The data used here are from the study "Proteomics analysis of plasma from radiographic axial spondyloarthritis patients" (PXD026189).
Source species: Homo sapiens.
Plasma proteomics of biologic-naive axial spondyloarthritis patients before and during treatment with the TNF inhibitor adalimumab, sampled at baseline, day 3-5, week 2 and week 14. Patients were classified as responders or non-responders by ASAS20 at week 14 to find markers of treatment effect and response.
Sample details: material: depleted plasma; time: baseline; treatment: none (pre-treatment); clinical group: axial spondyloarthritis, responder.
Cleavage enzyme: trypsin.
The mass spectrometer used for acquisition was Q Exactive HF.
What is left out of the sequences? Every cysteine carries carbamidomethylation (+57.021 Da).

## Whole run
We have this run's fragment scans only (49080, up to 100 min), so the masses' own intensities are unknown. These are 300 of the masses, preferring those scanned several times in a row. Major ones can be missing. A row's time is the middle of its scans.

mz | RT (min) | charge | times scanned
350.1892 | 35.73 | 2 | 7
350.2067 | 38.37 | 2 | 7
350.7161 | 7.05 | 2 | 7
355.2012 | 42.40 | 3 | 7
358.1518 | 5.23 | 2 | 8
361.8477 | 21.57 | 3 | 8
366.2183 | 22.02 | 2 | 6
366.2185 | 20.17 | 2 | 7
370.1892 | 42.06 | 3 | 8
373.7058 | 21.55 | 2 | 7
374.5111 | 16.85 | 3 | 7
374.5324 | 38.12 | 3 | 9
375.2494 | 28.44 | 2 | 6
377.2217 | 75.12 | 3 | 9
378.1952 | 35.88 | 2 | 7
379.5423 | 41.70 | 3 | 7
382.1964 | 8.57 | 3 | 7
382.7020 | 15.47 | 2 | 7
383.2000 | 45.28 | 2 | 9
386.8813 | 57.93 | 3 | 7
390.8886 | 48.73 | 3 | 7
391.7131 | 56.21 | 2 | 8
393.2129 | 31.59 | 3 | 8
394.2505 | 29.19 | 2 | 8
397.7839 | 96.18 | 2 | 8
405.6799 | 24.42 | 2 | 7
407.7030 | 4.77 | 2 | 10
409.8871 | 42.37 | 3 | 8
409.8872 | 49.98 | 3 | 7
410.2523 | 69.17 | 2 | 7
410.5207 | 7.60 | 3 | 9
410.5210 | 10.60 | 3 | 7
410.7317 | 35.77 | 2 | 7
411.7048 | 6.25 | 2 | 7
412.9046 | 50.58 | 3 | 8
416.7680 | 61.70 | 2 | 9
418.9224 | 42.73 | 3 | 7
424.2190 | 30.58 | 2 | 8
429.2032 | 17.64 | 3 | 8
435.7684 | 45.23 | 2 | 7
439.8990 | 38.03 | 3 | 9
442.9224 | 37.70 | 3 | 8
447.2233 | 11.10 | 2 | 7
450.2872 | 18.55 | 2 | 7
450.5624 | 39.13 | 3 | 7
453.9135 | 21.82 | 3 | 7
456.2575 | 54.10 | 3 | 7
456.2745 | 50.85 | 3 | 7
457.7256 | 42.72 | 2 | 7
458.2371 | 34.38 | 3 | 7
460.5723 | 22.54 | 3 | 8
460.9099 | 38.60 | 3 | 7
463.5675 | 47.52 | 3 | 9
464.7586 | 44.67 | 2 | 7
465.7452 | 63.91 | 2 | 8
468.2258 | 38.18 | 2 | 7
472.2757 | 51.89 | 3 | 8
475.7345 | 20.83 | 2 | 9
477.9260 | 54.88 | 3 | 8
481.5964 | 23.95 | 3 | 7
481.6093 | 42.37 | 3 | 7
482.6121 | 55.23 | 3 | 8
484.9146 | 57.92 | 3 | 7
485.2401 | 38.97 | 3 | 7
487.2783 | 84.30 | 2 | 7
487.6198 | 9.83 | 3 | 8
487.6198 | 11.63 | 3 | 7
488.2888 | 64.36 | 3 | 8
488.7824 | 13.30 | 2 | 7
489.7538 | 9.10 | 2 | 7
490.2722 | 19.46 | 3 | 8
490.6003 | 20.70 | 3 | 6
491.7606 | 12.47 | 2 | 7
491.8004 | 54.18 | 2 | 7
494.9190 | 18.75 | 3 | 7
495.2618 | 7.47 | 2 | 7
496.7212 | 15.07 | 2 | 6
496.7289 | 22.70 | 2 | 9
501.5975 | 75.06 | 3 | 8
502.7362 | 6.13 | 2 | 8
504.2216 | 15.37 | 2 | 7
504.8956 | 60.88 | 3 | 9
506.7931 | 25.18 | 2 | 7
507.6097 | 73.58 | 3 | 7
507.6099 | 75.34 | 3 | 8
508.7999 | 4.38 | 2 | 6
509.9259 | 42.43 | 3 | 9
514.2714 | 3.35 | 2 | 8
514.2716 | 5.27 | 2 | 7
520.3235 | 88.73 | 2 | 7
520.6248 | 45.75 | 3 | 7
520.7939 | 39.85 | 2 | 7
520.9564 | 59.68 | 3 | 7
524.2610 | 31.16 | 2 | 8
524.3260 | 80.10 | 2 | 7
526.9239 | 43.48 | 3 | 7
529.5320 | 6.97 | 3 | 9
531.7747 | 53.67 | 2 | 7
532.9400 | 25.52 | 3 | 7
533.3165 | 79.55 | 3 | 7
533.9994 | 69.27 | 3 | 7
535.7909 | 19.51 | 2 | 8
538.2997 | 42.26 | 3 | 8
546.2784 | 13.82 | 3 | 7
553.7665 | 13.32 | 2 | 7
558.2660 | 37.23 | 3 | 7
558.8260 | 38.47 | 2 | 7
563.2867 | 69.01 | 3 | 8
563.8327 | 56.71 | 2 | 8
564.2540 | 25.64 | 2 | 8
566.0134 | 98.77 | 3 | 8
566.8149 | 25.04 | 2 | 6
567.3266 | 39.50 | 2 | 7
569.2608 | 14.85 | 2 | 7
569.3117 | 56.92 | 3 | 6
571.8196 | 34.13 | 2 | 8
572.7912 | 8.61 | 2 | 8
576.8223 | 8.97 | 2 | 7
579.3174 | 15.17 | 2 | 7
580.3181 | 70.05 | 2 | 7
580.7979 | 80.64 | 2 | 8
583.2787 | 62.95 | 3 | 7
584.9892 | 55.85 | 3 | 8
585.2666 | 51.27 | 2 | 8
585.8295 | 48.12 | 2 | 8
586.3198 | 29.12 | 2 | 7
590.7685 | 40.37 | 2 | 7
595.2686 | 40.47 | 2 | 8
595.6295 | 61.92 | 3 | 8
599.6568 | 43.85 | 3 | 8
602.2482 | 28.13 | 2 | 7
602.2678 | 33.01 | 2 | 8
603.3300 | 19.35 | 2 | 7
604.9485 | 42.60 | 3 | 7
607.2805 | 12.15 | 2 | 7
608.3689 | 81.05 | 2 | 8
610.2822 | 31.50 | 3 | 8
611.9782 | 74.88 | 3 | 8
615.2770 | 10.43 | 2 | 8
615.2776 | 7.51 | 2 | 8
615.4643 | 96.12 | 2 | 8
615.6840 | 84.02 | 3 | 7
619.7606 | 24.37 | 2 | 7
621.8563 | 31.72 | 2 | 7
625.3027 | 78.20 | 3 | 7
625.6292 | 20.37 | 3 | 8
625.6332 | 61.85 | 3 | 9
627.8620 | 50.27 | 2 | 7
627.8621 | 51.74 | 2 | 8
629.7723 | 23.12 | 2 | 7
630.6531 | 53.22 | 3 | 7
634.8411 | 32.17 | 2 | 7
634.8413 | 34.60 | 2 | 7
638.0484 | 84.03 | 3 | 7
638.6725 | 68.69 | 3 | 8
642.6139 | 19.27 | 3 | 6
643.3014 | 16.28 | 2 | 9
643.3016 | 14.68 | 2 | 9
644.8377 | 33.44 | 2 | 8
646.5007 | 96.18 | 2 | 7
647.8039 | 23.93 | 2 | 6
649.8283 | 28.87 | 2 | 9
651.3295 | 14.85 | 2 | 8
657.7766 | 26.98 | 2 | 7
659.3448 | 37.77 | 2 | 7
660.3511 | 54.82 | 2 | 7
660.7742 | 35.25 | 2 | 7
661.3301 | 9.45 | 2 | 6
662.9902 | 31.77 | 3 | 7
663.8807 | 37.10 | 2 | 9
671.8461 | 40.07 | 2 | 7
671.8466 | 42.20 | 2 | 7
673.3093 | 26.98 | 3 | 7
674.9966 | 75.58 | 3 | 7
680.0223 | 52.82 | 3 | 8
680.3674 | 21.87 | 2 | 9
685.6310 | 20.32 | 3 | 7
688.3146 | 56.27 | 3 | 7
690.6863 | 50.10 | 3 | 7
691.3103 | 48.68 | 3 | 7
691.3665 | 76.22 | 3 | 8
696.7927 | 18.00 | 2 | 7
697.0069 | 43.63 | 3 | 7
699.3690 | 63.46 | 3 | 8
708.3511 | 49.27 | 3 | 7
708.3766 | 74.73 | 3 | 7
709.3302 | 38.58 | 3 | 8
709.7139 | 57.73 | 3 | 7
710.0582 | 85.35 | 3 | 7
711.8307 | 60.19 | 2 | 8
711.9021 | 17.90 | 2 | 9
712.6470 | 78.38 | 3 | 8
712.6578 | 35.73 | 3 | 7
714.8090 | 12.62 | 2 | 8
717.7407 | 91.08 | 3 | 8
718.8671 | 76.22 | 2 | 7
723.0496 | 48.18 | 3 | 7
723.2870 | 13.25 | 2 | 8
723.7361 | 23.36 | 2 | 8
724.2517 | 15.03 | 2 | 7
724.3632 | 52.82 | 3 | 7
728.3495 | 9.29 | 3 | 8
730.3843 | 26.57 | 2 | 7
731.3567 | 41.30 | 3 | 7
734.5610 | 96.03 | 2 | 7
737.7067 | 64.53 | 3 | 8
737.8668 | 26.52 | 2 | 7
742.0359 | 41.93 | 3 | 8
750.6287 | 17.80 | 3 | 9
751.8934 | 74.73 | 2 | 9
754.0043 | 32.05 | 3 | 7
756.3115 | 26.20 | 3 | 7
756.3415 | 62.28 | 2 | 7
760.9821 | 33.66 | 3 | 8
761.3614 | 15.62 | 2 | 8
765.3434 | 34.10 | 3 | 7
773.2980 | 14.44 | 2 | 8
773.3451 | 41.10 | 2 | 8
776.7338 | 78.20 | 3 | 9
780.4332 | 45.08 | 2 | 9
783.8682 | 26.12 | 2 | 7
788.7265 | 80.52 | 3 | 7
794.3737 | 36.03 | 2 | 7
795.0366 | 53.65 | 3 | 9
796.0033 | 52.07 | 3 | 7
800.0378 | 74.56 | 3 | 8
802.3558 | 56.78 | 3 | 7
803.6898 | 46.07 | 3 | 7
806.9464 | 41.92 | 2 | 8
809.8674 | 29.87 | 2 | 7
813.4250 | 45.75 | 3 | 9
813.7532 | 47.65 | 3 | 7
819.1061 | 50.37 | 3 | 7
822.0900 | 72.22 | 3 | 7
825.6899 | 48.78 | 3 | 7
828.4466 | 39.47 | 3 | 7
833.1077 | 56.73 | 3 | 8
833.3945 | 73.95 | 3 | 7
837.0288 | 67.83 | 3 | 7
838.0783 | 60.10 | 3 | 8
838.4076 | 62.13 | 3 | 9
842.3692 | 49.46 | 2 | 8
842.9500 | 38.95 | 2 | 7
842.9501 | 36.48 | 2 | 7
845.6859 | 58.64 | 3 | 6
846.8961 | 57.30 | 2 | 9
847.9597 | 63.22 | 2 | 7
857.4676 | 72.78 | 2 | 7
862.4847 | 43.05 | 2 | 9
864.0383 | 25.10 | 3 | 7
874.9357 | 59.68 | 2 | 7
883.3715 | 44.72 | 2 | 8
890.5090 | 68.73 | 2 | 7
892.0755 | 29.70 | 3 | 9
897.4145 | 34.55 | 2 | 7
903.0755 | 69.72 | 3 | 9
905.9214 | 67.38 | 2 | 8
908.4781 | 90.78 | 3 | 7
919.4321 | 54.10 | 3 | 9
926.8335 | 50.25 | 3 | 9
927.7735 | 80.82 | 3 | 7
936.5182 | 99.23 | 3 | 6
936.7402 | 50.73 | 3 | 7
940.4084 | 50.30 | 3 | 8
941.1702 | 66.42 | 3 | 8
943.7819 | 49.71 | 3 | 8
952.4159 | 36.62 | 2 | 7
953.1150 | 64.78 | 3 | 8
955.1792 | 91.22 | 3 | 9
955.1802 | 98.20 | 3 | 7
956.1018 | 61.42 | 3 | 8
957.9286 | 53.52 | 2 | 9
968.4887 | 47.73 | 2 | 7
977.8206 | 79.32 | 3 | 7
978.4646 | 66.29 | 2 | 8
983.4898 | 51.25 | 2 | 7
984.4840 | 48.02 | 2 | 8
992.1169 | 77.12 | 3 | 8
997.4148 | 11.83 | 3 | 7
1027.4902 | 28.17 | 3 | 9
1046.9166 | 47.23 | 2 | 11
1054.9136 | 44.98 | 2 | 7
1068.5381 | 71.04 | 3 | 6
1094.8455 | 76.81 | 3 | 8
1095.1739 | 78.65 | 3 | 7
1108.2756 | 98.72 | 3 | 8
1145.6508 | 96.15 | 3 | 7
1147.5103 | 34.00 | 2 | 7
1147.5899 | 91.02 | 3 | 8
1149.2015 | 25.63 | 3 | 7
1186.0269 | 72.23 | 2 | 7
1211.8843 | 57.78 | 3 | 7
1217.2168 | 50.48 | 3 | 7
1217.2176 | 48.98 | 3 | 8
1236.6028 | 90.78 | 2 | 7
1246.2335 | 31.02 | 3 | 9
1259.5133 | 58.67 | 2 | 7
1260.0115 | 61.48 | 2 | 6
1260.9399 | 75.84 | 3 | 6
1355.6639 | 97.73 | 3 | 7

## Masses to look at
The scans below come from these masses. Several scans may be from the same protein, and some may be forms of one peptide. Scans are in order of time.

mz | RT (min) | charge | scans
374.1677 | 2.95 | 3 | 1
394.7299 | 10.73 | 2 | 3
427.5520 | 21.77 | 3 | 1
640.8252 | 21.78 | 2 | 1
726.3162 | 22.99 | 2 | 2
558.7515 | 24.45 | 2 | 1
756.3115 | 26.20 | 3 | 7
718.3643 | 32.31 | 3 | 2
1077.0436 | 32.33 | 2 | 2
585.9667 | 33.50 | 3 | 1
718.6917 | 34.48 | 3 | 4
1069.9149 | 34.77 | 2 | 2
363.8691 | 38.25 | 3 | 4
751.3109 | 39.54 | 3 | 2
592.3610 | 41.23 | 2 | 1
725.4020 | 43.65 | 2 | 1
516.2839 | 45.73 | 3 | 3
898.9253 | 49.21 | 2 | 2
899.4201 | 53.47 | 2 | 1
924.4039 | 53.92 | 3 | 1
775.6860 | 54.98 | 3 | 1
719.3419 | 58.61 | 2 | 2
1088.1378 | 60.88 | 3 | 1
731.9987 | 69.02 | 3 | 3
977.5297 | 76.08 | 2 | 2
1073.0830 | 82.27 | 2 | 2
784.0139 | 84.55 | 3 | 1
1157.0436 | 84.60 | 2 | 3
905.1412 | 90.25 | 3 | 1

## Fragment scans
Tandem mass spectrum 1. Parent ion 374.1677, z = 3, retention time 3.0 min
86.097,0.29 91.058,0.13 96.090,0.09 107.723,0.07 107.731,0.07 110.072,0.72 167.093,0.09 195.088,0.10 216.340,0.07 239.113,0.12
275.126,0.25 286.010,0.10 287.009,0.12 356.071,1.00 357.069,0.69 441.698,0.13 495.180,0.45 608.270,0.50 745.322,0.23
Proposed sequence: THHHLCCR
P(correct): 0.99
Source protein: Extracellular matrix protein 1 (ECM1, Q16610)
Matched peaks: y3 = 495.18; y4 = 608.27; y5 = 745.32; y6++ = 441.70; b2 = 239.11; internal-HH = 275.13; imm L/I = 86.10; imm H = 110.07

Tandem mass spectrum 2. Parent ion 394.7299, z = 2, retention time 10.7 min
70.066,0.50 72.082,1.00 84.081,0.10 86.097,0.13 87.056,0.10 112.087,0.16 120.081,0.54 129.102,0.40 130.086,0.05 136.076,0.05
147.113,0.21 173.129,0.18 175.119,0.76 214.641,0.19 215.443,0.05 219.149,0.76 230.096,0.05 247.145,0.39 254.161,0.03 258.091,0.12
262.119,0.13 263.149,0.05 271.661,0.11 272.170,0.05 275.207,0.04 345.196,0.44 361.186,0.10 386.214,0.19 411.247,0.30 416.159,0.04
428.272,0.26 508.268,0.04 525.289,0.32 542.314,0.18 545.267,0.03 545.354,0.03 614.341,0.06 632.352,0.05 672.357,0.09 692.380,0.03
Proposed sequence: VGFGRPR
P(correct): 0.95
Source protein: Keratin, type II cuticular Hb2 (KRT82, Q9NSB4) (or a close relative), a common contaminant
Matched peaks: y1 = 175.12; y2 = 272.17; y3 = 428.27; y5 = 632.35; y6++ = 345.20; b4 = 361.19; b6 = 614.34; y2-H2O = 254.16; y3-NH3 = 411.25; y6-NH3 = 672.36; a2 = 129.10; parent-NH3++ = 386.21; internal-GFG = 262.12; imm P = 70.07; imm V = 72.08; imm R-NH3 = 112.09; imm F = 120.08

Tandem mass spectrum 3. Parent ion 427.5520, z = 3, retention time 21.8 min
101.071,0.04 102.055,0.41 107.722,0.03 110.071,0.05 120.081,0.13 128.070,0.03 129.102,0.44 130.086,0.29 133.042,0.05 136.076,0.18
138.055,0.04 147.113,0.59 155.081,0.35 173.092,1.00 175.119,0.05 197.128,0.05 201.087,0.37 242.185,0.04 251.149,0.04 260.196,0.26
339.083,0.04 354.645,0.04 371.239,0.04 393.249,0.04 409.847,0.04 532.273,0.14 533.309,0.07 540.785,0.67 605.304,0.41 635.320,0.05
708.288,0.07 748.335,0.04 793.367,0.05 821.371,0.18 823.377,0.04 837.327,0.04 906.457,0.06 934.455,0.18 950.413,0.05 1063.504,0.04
Proposed sequence: AEYRNNCLLK
P(correct): 0.99
Source protein: Plasma kallikrein (KLKB1, P03952)
Matched peaks: y1 = 147.11; y2 = 260.20; y4 = 533.31; y8++ = 540.79; y9++ = 605.30; b2 = 201.09; b6 = 748.34; y1-H2O = 129.10; y1-NH3 = 130.09; y2-H2O = 242.19; y8-NH3++ = 532.27; a2 = 173.09; imm E = 102.06; imm C(cam) = 133.04; imm Y = 136.08

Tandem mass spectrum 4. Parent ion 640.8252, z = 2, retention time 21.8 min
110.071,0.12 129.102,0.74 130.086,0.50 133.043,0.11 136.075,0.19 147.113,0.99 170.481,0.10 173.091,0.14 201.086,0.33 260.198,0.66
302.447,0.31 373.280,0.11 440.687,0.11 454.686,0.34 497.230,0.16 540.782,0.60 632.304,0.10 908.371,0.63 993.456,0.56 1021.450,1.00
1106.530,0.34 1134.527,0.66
Same neutral mass as scan 3, in a different charge state and at about the same time. The peaks in common include scan 3's b2, y1, y2 and y8++.
Proposed sequence: AEYRNNCLLK
P(correct): 0.90
Source protein: Plasma kallikrein (KLKB1, P03952)
Matched peaks: y1 = 147.11; y2 = 260.20; y3 = 373.28; y8++ = 540.78; b2 = 201.09; b7 = 908.37; b7++ = 454.69; b8 = 1021.45; b9 = 1134.53; y1-H2O = 129.10; y1-NH3 = 130.09; a2 = 173.09; a8 = 993.46; parent-NH3++ = 632.30; imm C(cam) = 133.04; imm Y = 136.08

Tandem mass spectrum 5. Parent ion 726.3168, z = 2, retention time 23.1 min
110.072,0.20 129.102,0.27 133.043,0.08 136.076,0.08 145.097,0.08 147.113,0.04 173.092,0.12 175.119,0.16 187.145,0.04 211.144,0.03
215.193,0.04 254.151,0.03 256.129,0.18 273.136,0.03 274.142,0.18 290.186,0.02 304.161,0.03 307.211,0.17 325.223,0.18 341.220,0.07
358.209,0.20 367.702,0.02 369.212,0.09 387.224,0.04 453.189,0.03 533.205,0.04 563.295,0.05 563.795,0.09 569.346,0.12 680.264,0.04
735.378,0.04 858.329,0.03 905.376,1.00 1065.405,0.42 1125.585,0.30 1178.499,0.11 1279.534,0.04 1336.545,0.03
Proposed sequence: TATLCPQSCEER
P(correct): 0.99
Source protein: von Willebrand factor (VWF, P04275)
Matched peaks: y1 = 175.12; y2 = 304.16; y5 = 680.26; y7 = 905.38; y7++ = 453.19; y8 = 1065.41; y8++ = 533.21; y9 = 1178.50; y10 = 1279.53; b2 = 173.09; b3 = 274.14; b4 = 387.22; b3-H2O = 256.13; b4-H2O = 369.21; a2 = 145.10; imm C(cam) = 133.04

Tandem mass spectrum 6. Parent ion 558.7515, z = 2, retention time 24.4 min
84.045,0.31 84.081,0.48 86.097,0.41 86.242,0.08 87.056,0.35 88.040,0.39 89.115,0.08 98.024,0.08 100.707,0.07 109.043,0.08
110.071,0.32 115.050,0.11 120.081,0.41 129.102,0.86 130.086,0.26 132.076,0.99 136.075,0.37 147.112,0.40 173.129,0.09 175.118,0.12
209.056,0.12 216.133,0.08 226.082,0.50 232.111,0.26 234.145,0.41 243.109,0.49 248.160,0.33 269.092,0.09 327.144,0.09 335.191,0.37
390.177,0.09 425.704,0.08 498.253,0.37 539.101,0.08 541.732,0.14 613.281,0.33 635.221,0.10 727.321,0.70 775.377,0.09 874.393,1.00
Proposed sequence: NQFNDYTSK
P(correct): 0.99
Source protein: Cholinesterase (BCHE, P06276)
Matched peaks: y1 = 147.11; y2 = 234.15; y3 = 335.19; y4 = 498.25; y5 = 613.28; y6 = 727.32; y7 = 874.39; b2 = 243.11; b3 = 390.18; y1-H2O = 129.10; y1-NH3 = 130.09; y2-H2O = 216.13; b2-NH3 = 226.08; a1 = 87.06; imm Q-NH3 = 84.05; imm K-NH3 = 84.08; imm D = 88.04; imm F = 120.08; imm Y = 136.08

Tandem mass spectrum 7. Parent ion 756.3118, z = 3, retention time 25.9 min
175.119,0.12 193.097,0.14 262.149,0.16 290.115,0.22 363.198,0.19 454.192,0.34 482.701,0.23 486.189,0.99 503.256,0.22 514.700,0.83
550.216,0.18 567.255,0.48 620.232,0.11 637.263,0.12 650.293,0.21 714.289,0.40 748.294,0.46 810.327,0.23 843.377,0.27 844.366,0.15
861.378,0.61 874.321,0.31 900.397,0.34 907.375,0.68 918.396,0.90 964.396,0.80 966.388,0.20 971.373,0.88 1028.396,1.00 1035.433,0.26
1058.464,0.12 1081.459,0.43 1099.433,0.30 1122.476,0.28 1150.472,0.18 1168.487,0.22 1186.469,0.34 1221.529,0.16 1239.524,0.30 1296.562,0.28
Proposed sequence: KEDSCQLGYSAGPCM(ox)GM(ox)TSR
P(correct): 0.99
Source protein: Protein AMBP (AMBP, P02760)
Matched peaks: y1 = 175.12; y2 = 262.15; y3 = 363.20; y5 = 567.26; y6 = 714.29; y7 = 874.32; y8 = 971.37; y8++ = 486.19; y9 = 1028.40; y9++ = 514.70; y10 = 1099.43; y10++ = 550.22; y11 = 1186.47; b5 = 620.23; b6 = 748.29; b7 = 861.38; b8 = 918.40; b9 = 1081.46; b10 = 1168.49; b11 = 1239.52; b12 = 1296.56; y5-CH4SO = 503.26; y6-CH4SO = 650.29; y7-CH4SO = 810.33; y8-CH4SO = 907.38; y8-CH4SO++ = 454.19; y9-CH4SO = 964.40; y9-CH4SO++ = 482.70; y10-CH4SO = 1035.43; b7-H2O = 843.38; b8-H2O = 900.40; b10-H2O = 1150.47; b11-H2O = 1221.53

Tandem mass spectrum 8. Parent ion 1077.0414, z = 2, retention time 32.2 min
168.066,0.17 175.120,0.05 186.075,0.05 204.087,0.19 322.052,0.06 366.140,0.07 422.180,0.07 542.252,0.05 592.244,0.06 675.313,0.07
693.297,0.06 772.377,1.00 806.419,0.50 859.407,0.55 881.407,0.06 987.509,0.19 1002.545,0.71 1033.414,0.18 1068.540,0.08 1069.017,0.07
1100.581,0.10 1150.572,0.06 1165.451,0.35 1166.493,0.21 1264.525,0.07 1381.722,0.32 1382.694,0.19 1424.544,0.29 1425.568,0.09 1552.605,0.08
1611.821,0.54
Proposed sequence: LGNQEPGGQTALKSPPGVCSR
P(correct): 0.90
Source protein: Alpha-2-antiplasmin (SERPINF2, P08697)
Matched peaks: y1 = 175.12; y3 = 422.18; y6 = 675.31; y7 = 772.38; y8 = 859.41; y9 = 987.51; y10 = 1100.58; y16 = 1611.82; y16++ = 806.42; b5 = 542.25; b9 = 881.41; b14 = 1381.72; y13-H2O = 1382.69; parent-NH3++ = 1068.54

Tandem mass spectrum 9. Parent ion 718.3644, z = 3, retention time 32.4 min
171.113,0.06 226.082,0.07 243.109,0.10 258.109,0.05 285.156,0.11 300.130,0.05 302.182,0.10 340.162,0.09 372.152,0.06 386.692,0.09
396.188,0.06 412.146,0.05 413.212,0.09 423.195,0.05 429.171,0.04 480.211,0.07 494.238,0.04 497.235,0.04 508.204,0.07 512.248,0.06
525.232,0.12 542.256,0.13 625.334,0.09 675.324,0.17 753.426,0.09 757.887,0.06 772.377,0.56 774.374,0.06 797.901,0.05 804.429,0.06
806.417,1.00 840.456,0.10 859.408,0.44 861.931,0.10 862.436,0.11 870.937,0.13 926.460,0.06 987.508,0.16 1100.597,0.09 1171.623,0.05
The same neutral mass as scan 8, in a different charge state and at about the same time. Recurring here: scan 8's b5, y6, y7, y8, y9, y10 and y16++.
Proposed sequence: LGNQEPGGQTALKSPPGVCSR
P(correct): 0.99
Source protein: Alpha-2-antiplasmin (SERPINF2, P08697)
Matched peaks: y6 = 675.32; y7 = 772.38; y7++ = 386.69; y8 = 859.41; y9 = 987.51; y10 = 1100.60; y11 = 1171.62; y15++ = 757.89; y16++ = 806.42; y17++ = 870.94; b2 = 171.11; b3 = 285.16; b4 = 413.21; b5 = 542.26; y16-NH3++ = 797.90; y17-H2O++ = 861.93; y18-NH3++ = 926.46; b4-NH3 = 396.19; b5-NH3 = 525.23; internal-NQ = 243.11; internal-QE = 258.11; internal-GNQ = 300.13; internal-PGGQ = 340.16; internal-NQE = 372.15; internal-GNQE = 429.17; internal-PGGQTA = 512.25; y17-H2O++ isotope = 862.44

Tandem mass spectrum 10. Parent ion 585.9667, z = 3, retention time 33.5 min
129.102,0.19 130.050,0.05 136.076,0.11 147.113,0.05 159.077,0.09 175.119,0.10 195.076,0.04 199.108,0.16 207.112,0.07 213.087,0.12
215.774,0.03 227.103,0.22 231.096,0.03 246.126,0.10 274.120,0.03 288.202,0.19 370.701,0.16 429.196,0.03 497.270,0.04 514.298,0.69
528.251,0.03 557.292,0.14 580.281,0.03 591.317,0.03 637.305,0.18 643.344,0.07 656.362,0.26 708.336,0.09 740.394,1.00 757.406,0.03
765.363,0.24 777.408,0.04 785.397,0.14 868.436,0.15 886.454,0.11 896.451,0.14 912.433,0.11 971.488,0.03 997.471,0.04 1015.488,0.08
Proposed sequence: none found

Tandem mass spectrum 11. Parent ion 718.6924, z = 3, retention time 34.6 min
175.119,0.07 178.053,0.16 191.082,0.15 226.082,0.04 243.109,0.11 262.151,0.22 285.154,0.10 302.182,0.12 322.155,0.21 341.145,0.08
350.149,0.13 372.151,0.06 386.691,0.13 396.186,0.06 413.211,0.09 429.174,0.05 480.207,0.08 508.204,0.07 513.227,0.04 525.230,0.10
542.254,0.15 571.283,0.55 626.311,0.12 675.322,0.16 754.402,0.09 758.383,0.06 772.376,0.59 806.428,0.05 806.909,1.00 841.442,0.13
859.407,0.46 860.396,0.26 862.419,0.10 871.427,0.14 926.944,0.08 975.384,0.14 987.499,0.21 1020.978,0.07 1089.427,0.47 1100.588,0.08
Against scan 9, the neutral mass is about 0.98 Da heavier. Recurring here: scan 9's b4, b5, y6, y7, y7++, y8, y9 and y10. Moved by the same mass, divided by the ion's charge: that scan's y15++ to 758.38, y16++ to 806.91, y17++ to 871.43.
Proposed sequence: LGNQEPGGQ(deam)TALKSPPGVCSR
P(correct): 0.90
Source protein: Alpha-2-antiplasmin (SERPINF2, P08697)
Matched peaks: y1 = 175.12; y2 = 262.15; y6 = 675.32; y7 = 772.38; y7++ = 386.69; y8 = 859.41; y9 = 987.50; y10 = 1100.59; y15++ = 758.38; y16++ = 806.91; y17++ = 871.43; y20++ = 1020.98; b3 = 285.15; b4 = 413.21; b5 = 542.25; y17-H2O++ = 862.42; y18-NH3++ = 926.94; b4-NH3 = 396.19; b5-NH3 = 525.23; internal-NQ = 243.11; internal-EPGG = 341.15; internal-NQE = 372.15; internal-GNQE = 429.17; internal-PGGQ(deam)TA = 513.23

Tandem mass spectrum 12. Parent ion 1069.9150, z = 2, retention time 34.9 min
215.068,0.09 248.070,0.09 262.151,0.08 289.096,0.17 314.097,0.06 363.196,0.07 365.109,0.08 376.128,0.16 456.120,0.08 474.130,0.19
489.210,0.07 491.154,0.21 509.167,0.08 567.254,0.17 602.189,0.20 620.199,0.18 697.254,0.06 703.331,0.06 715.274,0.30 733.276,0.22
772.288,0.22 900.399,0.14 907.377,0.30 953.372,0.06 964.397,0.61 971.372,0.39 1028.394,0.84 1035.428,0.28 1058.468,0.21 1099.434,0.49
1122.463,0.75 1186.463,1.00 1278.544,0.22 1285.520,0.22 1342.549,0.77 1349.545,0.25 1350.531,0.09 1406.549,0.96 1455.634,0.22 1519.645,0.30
Relative to scan 7, this peptide measures about 128.10 Da lighter. The peaks in common include that scan's y2, y3, y5, y8, y9, y10 and y11. Shifted by that mass: scan 7's b6 to 620.20 (b5 here), b7 to 733.28 (b6 here), b9 to 953.37 (b8 here).
Proposed sequence: EDSCQLGYSAGPCM(ox)GM(ox)TSR
P(correct): 0.99
Source protein: Protein AMBP (AMBP, P02760)
Matched peaks: y2 = 262.15; y3 = 363.20; y5 = 567.25; y8 = 971.37; y9 = 1028.39; y10 = 1099.43; y11 = 1186.46; y13 = 1406.55; y14 = 1519.65; b5 = 620.20; b6 = 733.28; b8 = 953.37; y6-NH3 = 697.25; y8-CH4SO = 907.38; y9-CH4SO = 964.40; y10-CH4SO = 1035.43; y11-CH4SO = 1122.46; y13-CH4SO = 1342.55; y14-CH4SO = 1455.63; b3-H2O = 314.10; b4-H2O = 474.13; b5-H2O = 602.19; b6-H2O = 715.27; b7-H2O = 772.29; internal-SC = 248.07; internal-CQ = 289.10; internal-SCQ = 376.13; internal-SCQL = 489.21; internal-DSCQ = 491.15

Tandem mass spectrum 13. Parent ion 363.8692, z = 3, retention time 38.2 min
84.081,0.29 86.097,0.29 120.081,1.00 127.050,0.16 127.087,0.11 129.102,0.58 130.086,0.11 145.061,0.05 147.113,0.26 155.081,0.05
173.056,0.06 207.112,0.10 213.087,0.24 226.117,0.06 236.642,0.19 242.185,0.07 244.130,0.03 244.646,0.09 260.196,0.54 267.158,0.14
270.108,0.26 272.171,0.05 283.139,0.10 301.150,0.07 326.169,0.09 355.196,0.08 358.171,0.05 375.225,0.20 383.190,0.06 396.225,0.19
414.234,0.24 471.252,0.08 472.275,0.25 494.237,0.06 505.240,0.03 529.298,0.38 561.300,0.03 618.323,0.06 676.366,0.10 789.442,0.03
Proposed sequence: GDKLFGPDLK
P(correct): 0.99
Source protein: Alpha-2-antiplasmin (SERPINF2, P08697)
Matched peaks: y1 = 147.11; y2 = 260.20; y3 = 375.23; y4 = 472.28; y4++ = 236.64; y5 = 529.30; y6 = 676.37; y7 = 789.44; b2 = 173.06; b3 = 301.15; b4 = 414.23; b5 = 561.30; b6 = 618.32; y1-H2O = 129.10; y1-NH3 = 130.09; y2-H2O = 242.19; b3-H2O = 283.14; b4-H2O = 396.23; a2 = 145.06; internal-GP-CO = 127.09; internal-GP = 155.08; internal-PD = 213.09; internal-DK = 244.13; internal-GPD = 270.11; internal-PDL = 326.17; internal-GPDL = 383.19; imm K-NH3 = 84.08; imm L/I = 86.10; imm F = 120.08

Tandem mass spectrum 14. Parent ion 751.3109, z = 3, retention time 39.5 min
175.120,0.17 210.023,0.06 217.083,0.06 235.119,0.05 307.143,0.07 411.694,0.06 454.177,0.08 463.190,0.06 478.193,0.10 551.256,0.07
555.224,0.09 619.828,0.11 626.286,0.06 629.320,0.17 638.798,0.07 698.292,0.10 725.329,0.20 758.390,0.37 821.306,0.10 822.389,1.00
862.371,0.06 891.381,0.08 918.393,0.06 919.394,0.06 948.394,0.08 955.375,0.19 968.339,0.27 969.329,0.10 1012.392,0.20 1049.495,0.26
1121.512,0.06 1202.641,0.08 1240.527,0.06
Proposed sequence: KEDSCQLGYSAGPCM(ox)GMTSR via the M+1 peak
P(correct): 0.45
Next best: KEDSCQ(deam)LGYSAGPCM(ox)GMTSR - 0.35; KEDSCQ(deam)LGYSAGPCMGM(ox)TSR - 0.05
Source protein: Protein AMBP (AMBP, P02760)
Matched peaks for the first candidate: y1 = 175.12; y5 = 551.26; y6 = 698.29; y8 = 955.38; y8++ = 478.19; y9 = 1012.39; b8 = 918.39; y8-CH4SO = 891.38; y9-CH4SO = 948.39; b8 isotope = 919.39

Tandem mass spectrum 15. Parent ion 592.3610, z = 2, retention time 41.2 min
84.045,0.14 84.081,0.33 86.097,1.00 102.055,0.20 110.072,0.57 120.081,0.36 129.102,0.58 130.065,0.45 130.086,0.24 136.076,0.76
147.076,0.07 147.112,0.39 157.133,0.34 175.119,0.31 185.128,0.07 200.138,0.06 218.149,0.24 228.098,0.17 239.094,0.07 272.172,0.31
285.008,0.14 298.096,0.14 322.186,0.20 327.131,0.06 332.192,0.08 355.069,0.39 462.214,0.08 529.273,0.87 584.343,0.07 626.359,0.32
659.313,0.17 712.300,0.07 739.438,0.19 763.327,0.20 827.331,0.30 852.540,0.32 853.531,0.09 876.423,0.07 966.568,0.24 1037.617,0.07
Proposed sequence: IQ(deam)RLNILNAK
P(correct): 0.65
Next best: IQRLN(deam)ILNAK - 0.30
Source protein: Heparin cofactor 2 (SERPIND1, P05546)
Matched peaks for the first candidate: y1 = 147.11; y2 = 218.15; y3 = 332.19; b5 = 626.36; b6 = 739.44; b8 = 966.57; b9 = 1037.62; y1-H2O = 129.10; y1-NH3 = 130.09; y2-H2O = 200.14; imm K-NH3 = 84.08; imm L/I = 86.10

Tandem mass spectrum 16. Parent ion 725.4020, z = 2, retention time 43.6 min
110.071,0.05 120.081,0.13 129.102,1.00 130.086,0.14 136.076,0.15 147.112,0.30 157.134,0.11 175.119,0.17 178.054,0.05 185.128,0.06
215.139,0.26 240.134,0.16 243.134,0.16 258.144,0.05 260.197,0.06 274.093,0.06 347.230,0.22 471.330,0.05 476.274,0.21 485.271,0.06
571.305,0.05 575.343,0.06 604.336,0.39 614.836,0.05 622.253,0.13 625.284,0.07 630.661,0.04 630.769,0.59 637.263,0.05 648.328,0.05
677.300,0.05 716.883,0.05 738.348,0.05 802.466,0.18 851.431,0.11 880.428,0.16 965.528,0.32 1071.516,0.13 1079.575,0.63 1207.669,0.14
Proposed sequence: LEKNYNLVESLK
P(correct): 0.99
Source protein: Heparin cofactor 2 (SERPIND1, P05546)
Matched peaks: y1 = 147.11; y2 = 260.20; y3 = 347.23; y4 = 476.27; y5 = 575.34; y7 = 802.47; y8 = 965.53; y9 = 1079.58; y10 = 1207.67; y10++ = 604.34; b2 = 243.13; b4 = 485.27; b5 = 648.33; y1-H2O = 129.10; y1-NH3 = 130.09; a2 = 215.14; parent-NH3++ = 716.88; internal-EK-H2O = 240.13; internal-EK = 258.14; imm Y = 136.08

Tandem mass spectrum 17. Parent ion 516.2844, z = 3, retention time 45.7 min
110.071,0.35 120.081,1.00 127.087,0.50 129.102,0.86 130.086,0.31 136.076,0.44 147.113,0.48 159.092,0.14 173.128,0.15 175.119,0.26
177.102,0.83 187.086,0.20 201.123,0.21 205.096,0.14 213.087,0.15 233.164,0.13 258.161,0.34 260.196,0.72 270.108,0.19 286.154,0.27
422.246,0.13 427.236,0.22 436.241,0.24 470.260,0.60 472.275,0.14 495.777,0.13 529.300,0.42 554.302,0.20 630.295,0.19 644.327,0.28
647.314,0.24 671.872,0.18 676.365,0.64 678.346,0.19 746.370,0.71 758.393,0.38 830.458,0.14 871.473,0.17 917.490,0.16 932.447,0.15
Relative to scan 13, the neutral mass is about 457.25 Da heavier. Recurring here: scan 13's y1, y2, y4, y5 and y6. Moved by the same mass: scan 13's b2 to 630.30 (b6 here), b3 to 758.39 (b7 here), b4 to 871.47 (b8 here).
Proposed sequence: GFPRGDKLFGPDLK
P(correct): 0.99
Source protein: Alpha-2-antiplasmin (SERPINF2, P08697)
Matched peaks: y1 = 147.11; y2 = 260.20; y4 = 472.28; y5 = 529.30; y6 = 676.37; y12++ = 671.87; b2 = 205.10; b6 = 630.30; b7 = 758.39; b8 = 871.47; b8++ = 436.24; b12++ = 644.33; y1-H2O = 129.10; y1-NH3 = 130.09; b2-H2O = 187.09; b8-H2O++ = 427.24; a2 = 177.10; internal-PD = 213.09; internal-GPD = 270.11; internal-PRGDK = 554.30; imm F = 120.08

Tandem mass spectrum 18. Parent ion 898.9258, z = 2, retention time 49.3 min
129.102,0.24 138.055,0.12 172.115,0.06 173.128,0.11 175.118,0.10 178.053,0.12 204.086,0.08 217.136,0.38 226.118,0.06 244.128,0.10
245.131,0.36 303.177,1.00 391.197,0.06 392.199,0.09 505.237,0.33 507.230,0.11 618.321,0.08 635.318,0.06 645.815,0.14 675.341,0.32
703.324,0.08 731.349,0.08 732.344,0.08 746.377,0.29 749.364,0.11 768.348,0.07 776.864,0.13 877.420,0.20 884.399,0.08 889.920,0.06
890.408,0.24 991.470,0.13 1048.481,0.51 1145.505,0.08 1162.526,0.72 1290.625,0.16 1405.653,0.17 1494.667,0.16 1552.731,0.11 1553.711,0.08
Proposed sequence: MLFDKNGNMAGISDQR
P(correct): 0.99
Source protein: Heparin cofactor 2 (SERPIND1, P05546)
Matched peaks: y1 = 175.12; y2 = 303.18; y4 = 505.24; y5 = 618.32; y6 = 675.34; y7 = 746.38; y8 = 877.42; y9 = 991.47; y10 = 1048.48; y11 = 1162.53; y12 = 1290.63; y12++ = 645.82; y13 = 1405.65; y13++ = 703.32; y14 = 1552.73; y14++ = 776.86; b2 = 245.13; b3 = 392.20; b4 = 507.23; b5 = 635.32; b6 = 749.36; b14 = 1494.67; y11-NH3 = 1145.51; y14-NH3++ = 768.35; b6-H2O = 731.35; b6-NH3 = 732.34; a2 = 217.14; parent-H2O++ = 889.92; parent-NH3++ = 890.41; internal-DK = 244.13; internal-FDK = 391.20

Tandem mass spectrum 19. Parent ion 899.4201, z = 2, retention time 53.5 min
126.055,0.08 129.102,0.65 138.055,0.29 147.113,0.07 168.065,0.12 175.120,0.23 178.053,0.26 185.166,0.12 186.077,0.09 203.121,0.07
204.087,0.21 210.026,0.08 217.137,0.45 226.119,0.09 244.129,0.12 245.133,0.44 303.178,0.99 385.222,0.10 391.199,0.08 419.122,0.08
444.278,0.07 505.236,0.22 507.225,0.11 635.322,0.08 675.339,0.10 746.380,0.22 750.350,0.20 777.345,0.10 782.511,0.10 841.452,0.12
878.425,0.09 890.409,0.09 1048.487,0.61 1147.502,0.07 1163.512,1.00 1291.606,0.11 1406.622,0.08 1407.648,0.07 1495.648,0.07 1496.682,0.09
Against scan 18, the neutral mass is about 0.99 Da heavier. Recurring here: that scan's b4, b5, y1, y2, y4, y6, y7 and y10. Shifted by that mass: scan 18's b6 to 750.35, b14 to 1495.65, y11 to 1163.51, y12 to 1291.61, y13 to 1406.62.
Proposed sequence: MLFDKN(deam)GNMAGISDQR
P(correct): 0.99
Source protein: Heparin cofactor 2 (SERPIND1, P05546)
Matched peaks: y1 = 175.12; y2 = 303.18; y4 = 505.24; y6 = 675.34; y7 = 746.38; y10 = 1048.49; y11 = 1163.51; y12 = 1291.61; y13 = 1406.62; y14++ = 777.35; b2 = 245.13; b4 = 507.23; b5 = 635.32; b6 = 750.35; b14 = 1495.65; a2 = 217.14; parent-H2O++ = 890.41; internal-DK = 244.13; internal-FDK = 391.20

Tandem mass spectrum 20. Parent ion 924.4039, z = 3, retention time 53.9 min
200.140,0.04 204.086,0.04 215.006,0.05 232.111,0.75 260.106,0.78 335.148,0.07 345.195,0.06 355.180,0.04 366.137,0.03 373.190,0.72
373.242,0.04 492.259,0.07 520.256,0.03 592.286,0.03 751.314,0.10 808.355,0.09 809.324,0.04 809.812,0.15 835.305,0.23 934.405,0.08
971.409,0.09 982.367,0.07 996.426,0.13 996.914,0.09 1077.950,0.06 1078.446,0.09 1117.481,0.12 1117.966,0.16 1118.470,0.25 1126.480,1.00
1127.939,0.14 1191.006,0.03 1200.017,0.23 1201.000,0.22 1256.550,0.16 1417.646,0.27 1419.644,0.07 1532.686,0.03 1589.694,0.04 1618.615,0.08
Proposed sequence: CVLFPYGGCQGN(deam)GNKFYSEKECR
P(correct): 0.95
Source protein: Protein AMBP (AMBP, P02760)
Matched peaks: y2 = 335.15; y4 = 592.29; y6 = 808.36; y7 = 971.41; y11 = 1417.65; y12 = 1532.69; y13 = 1589.69; y17++ = 996.43; y18++ = 1077.95; y19++ = 1126.48; y20++ = 1200.02; y21++ = 1256.55; b2 = 260.11; b3 = 373.19; b4 = 520.26; y19-H2O++ = 1117.48; y19-NH3++ = 1117.97; y20-H2O++ = 1191.01; b3-H2O = 355.18; a2 = 232.11; a3 = 345.20; a4 = 492.26; y18++ isotope = 1078.45; y19-NH3++ isotope = 1118.47

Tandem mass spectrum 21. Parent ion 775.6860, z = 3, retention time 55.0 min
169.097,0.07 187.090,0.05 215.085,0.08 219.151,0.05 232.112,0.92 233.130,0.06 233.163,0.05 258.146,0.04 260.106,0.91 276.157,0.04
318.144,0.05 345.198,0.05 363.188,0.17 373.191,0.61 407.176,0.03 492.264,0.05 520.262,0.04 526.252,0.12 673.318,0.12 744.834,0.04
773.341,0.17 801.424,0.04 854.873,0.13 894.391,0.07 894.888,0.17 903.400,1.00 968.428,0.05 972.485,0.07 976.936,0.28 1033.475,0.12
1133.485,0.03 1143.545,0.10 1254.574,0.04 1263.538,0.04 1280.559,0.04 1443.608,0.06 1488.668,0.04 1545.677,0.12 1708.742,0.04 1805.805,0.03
Against scan 20, the neutral mass is about 446.15 Da lighter. The peaks in common include scan 20's b2, b3 and b4. Shifted by that mass, divided by the ion's charge: scan 20's y13 to 1143.55 (y10 here), y17++ to 773.34 (y14++ here), y18++ to 854.87 (y15++ here), y19++ to 903.40 (y16++ here), y20++ to 976.94 (y17++ here).
Proposed sequence: CVLFPYGGCQGNGNKFYSEK
P(correct): 0.99
Source protein: Protein AMBP (AMBP, P02760)
Matched peaks: y2 = 276.16; y3 = 363.19; y4 = 526.25; y5 = 673.32; y6 = 801.42; y8 = 972.49; y10 = 1143.55; y13 = 1488.67; y13++ = 744.83; y14 = 1545.68; y14++ = 773.34; y15 = 1708.74; y15++ = 854.87; y16 = 1805.81; y16++ = 903.40; y17++ = 976.94; y18++ = 1033.48; b2 = 260.11; b3 = 373.19; b4 = 520.26; y2-H2O = 258.15; y11-NH3 = 1254.57; y16-H2O++ = 894.39; y16-NH3++ = 894.89; y17-NH3++ = 968.43; a2 = 232.11; a3 = 345.20; a4 = 492.26; internal-PYG = 318.14

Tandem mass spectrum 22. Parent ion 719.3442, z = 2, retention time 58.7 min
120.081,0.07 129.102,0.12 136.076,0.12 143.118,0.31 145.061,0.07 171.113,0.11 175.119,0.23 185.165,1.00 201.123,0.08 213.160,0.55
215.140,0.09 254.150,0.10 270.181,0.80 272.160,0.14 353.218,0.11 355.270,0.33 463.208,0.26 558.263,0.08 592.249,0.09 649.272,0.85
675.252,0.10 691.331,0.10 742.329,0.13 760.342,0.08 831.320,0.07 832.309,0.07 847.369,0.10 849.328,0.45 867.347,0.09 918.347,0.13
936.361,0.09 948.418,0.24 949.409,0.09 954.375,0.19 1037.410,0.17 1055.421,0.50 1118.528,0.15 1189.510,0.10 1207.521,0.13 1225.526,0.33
Proposed sequence: LVGITSW(diox)GEGCAR
P(correct): 0.90
Source protein: Plasma kallikrein (KLKB1, P03952)
Matched peaks: y1 = 175.12; y4 = 463.21; y5 = 592.25; y6 = 649.27; y7 = 867.35; y8 = 954.38; y9 = 1055.42; y11 = 1225.53; b2 = 213.16; b3 = 270.18; y7-H2O = 849.33; y8-H2O = 936.36; y9-H2O = 1037.41; y11-H2O = 1207.52; a2 = 185.17; internal-GI-CO = 143.12; internal-GI = 171.11; internal-IT = 215.14; internal-GIT-H2O = 254.15; internal-GIT = 272.16

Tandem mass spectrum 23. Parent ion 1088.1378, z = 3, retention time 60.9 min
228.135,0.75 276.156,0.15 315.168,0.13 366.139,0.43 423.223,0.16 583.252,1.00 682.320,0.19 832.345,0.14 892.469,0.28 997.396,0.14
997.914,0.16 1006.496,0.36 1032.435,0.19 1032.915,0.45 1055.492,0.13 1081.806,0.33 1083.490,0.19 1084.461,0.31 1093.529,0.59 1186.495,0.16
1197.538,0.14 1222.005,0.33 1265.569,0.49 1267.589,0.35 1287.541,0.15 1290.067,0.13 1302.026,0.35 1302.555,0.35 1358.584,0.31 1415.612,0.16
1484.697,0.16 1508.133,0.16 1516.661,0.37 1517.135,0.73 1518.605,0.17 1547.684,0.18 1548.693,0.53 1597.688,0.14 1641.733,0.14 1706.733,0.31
Proposed sequence: no confident match

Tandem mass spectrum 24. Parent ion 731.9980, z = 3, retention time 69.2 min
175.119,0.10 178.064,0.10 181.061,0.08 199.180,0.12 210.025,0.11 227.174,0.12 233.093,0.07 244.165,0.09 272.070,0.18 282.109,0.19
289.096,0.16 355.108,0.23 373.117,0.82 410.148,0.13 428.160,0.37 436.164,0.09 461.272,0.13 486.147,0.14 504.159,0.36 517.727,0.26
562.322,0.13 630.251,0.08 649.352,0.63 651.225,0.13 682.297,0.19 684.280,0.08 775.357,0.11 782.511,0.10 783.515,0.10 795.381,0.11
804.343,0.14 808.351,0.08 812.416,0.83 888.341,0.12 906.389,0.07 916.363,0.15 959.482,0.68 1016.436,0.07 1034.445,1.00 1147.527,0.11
Proposed sequence: CQFFTYSLLPEDCKEEK
P(correct): 0.90
Source protein: Plasma kallikrein (KLKB1, P03952)
Matched peaks: y6 = 808.35; y8 = 1034.45; y8++ = 517.73; y9 = 1147.53; b2 = 289.10; b3 = 436.16; b5 = 684.28; y8-H2O = 1016.44; b2-NH3 = 272.07; b7-H2O = 916.36; internal-PEDCK = 630.25

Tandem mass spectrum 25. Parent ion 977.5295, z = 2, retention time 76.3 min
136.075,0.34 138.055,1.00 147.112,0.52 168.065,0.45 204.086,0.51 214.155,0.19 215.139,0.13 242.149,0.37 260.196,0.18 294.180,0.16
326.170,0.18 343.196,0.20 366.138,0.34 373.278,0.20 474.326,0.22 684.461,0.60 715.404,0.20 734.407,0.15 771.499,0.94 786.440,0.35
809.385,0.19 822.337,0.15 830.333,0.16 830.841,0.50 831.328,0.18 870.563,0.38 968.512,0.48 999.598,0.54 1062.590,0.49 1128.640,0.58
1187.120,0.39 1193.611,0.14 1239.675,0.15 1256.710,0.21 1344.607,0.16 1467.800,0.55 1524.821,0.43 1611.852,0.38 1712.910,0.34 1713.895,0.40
Proposed sequence: QLTSGPNQEQ(deam)VSPLTLLK
P(correct): 0.99
Source protein: Alpha-2-antiplasmin (SERPINF2, P08697)
Matched peaks: y1 = 147.11; y2 = 260.20; y3 = 373.28; y4 = 474.33; y6 = 684.46; y7 = 771.50; y8 = 870.56; y9 = 999.60; y10 = 1128.64; y11 = 1256.71; y13 = 1467.80; y13++ = 734.41; y14 = 1524.82; y15 = 1611.85; y16 = 1712.91; b2 = 242.15; b3 = 343.20; y11-NH3 = 1239.68; b3-NH3 = 326.17; b8-NH3 = 809.39; a2 = 214.16; parent-H2O++ = 968.51; internal-LT = 215.14

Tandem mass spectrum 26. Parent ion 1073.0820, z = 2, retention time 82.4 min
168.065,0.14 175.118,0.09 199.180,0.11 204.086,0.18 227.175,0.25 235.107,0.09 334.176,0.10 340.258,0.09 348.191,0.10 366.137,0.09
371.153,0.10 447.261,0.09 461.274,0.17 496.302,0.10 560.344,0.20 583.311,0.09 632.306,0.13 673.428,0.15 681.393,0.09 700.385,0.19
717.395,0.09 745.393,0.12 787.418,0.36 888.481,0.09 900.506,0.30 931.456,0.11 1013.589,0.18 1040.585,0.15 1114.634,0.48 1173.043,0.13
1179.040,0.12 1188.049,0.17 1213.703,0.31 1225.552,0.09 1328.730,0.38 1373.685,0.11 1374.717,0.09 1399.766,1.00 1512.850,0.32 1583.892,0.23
Proposed sequence: unknown

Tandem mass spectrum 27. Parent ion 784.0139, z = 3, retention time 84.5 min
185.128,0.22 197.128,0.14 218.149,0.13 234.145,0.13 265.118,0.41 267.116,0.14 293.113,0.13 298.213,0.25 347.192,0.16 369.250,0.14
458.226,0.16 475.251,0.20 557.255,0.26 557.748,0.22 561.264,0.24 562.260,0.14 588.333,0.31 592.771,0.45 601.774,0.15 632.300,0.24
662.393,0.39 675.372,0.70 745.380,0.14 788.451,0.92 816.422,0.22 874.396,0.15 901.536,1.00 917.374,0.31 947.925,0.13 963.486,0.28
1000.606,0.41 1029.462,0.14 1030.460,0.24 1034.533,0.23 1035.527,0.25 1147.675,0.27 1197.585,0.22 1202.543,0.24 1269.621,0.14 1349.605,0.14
Proposed sequence: EYYFAEAQIADFSDPAFISK with a calcium ion in place of two protons (+37.947 Da) (unlocalised)
P(correct): 0.40
Source protein: Heparin cofactor 2 (SERPIND1, P05546), if the peptide is right
Matched peaks: y2 = 234.15; y6 = 662.39; y11 = 1197.59; y16++ = 874.40; y17++ = 947.93; y18++ = 1029.46; b2 = 293.11; a2 = 265.12

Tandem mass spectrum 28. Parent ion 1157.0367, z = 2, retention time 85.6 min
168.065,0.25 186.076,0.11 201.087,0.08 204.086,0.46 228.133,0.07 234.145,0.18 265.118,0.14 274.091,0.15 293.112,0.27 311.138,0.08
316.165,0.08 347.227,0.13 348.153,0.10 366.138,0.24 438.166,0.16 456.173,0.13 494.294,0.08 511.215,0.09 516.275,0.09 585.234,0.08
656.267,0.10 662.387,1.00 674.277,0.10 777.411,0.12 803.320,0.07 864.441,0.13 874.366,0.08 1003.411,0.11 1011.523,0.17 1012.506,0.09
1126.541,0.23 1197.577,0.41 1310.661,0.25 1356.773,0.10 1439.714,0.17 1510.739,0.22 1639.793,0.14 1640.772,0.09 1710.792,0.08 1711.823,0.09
Proposed sequence: EYYFAEAQ(deam)IADFSDPAFISK
P(correct): 0.99
Source protein: Heparin cofactor 2 (SERPIND1, P05546)
Matched peaks: y2 = 234.15; y3 = 347.23; y4 = 494.29; y6 = 662.39; y7 = 777.41; y8 = 864.44; y9 = 1011.52; y10 = 1126.54; y11 = 1197.58; y12 = 1310.66; y13 = 1439.71; y14 = 1510.74; y15 = 1639.79; y16 = 1710.79; b2 = 293.11; b3 = 456.17; b5 = 674.28; b6 = 803.32; b7 = 874.37; b8 = 1003.41; b3-H2O = 438.17; b4-H2O = 585.23; b5-H2O = 656.27; a2 = 265.12; internal-AE = 201.09; internal-YF = 311.14; internal-PAF = 316.17; internal-FAE = 348.15; internal-YFAE = 511.22

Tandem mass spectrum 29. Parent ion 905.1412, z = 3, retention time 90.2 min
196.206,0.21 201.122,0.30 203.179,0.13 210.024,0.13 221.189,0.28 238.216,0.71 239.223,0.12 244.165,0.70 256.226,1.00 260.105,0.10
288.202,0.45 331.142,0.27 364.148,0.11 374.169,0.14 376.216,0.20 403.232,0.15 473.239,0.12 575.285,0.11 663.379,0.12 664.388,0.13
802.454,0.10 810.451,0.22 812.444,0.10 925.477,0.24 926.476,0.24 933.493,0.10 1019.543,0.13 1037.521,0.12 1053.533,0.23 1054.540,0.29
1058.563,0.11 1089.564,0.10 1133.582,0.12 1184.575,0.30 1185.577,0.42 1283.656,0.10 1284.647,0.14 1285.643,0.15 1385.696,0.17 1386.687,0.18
Proposed sequence: RSAWTGHGHPTPQSKAAQPSPSTVPK via the M+3 peak
P(correct): 0.40
Source protein: Transcriptional regulator ERG (ERG, P11308), if the peptide is right
Matched peaks: y2 = 244.17; y8 = 812.44; b12 = 1285.64; b23++ = 1184.58

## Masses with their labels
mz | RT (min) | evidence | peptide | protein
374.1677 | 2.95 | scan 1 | THHHLCCR | ECM1
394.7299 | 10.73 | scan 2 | VGFGRPR | KRT82 (or a close relative), a contaminant
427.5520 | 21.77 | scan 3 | AEYRNNCLLK | KLKB1
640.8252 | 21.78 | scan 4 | AEYRNNCLLK | KLKB1
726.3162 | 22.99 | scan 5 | TATLCPQSCEER | VWF
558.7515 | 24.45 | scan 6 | NQFNDYTSK | BCHE
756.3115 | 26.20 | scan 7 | KEDSCQLGYSAGPCM(ox)GM(ox)TSR | AMBP
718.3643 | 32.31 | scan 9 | LGNQEPGGQTALKSPPGVCSR | SERPINF2
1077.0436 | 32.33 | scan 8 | LGNQEPGGQTALKSPPGVCSR | SERPINF2
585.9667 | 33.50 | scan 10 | unassigned | -
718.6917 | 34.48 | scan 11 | LGNQEPGGQ(deam)TALKSPPGVCSR | SERPINF2
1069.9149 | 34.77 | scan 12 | EDSCQLGYSAGPCM(ox)GM(ox)TSR | AMBP
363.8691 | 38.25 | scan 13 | GDKLFGPDLK | SERPINF2
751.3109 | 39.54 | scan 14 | KEDSCQLGYSAGPCM(ox)GMTSR via the M+1 peak (modification uncertain) | AMBP
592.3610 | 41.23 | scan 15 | IQ(deam)RLNILNAK (site uncertain) | SERPIND1
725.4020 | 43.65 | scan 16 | LEKNYNLVESLK | SERPIND1
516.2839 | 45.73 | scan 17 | GFPRGDKLFGPDLK | SERPINF2
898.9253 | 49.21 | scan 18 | MLFDKNGNMAGISDQR | SERPIND1
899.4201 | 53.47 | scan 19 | MLFDKN(deam)GNMAGISDQR | SERPIND1
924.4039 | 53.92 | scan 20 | CVLFPYGGCQGN(deam)GNKFYSEKECR | AMBP
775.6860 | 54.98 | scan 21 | CVLFPYGGCQGNGNKFYSEK | AMBP
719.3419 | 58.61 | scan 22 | LVGITSW(diox)GEGCAR | KLKB1
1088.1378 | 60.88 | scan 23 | unassigned | -
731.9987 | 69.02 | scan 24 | CQFFTYSLLPEDCKEEK | KLKB1
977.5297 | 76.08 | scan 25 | QLTSGPNQEQ(deam)VSPLTLLK | SERPINF2
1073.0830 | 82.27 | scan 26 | unassigned | -
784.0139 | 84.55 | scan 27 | EYYFAEAQIADFSDPAFISK plus a calcium ion in place of two protons (+37.947 Da), site not determined (only a guess) | SERPIND1, if the peptide is right
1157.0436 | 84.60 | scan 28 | EYYFAEAQ(deam)IADFSDPAFISK | SERPIND1
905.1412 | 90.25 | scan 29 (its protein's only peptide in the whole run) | RSAWTGHGHPTPQSKAAQPSPSTVPK via the M+3 peak (only a guess) | ERG, if the peptide is right (rests on one peptide)

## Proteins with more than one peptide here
- Scans 3, 4, 22 and 24: 3 peptides of Plasma kallikrein (KLKB1, P03952). These scans cover residues 160-169, 328-344 and 592-604 of its 638 residues.
- Scans 7, 12, 14, 20 and 21: 4 peptides of Protein AMBP (AMBP, P02760). These scans cover residues 227-246 and 312-334 of its 352 residues.
- Scans 8, 9, 11, 13, 17 and 25: 4 peptides of Alpha-2-antiplasmin (SERPINF2, P08697). These scans cover residues 34-72 and 462-475 of its 491 residues.
- Scans 15, 16, 18, 19 and 28: 4 peptides of Heparin cofactor 2 (SERPIND1, P05546). These scans cover residues 123-132, 242-261, 399-410 and 416-431 of its 499 residues. Scan 27 may belong here too.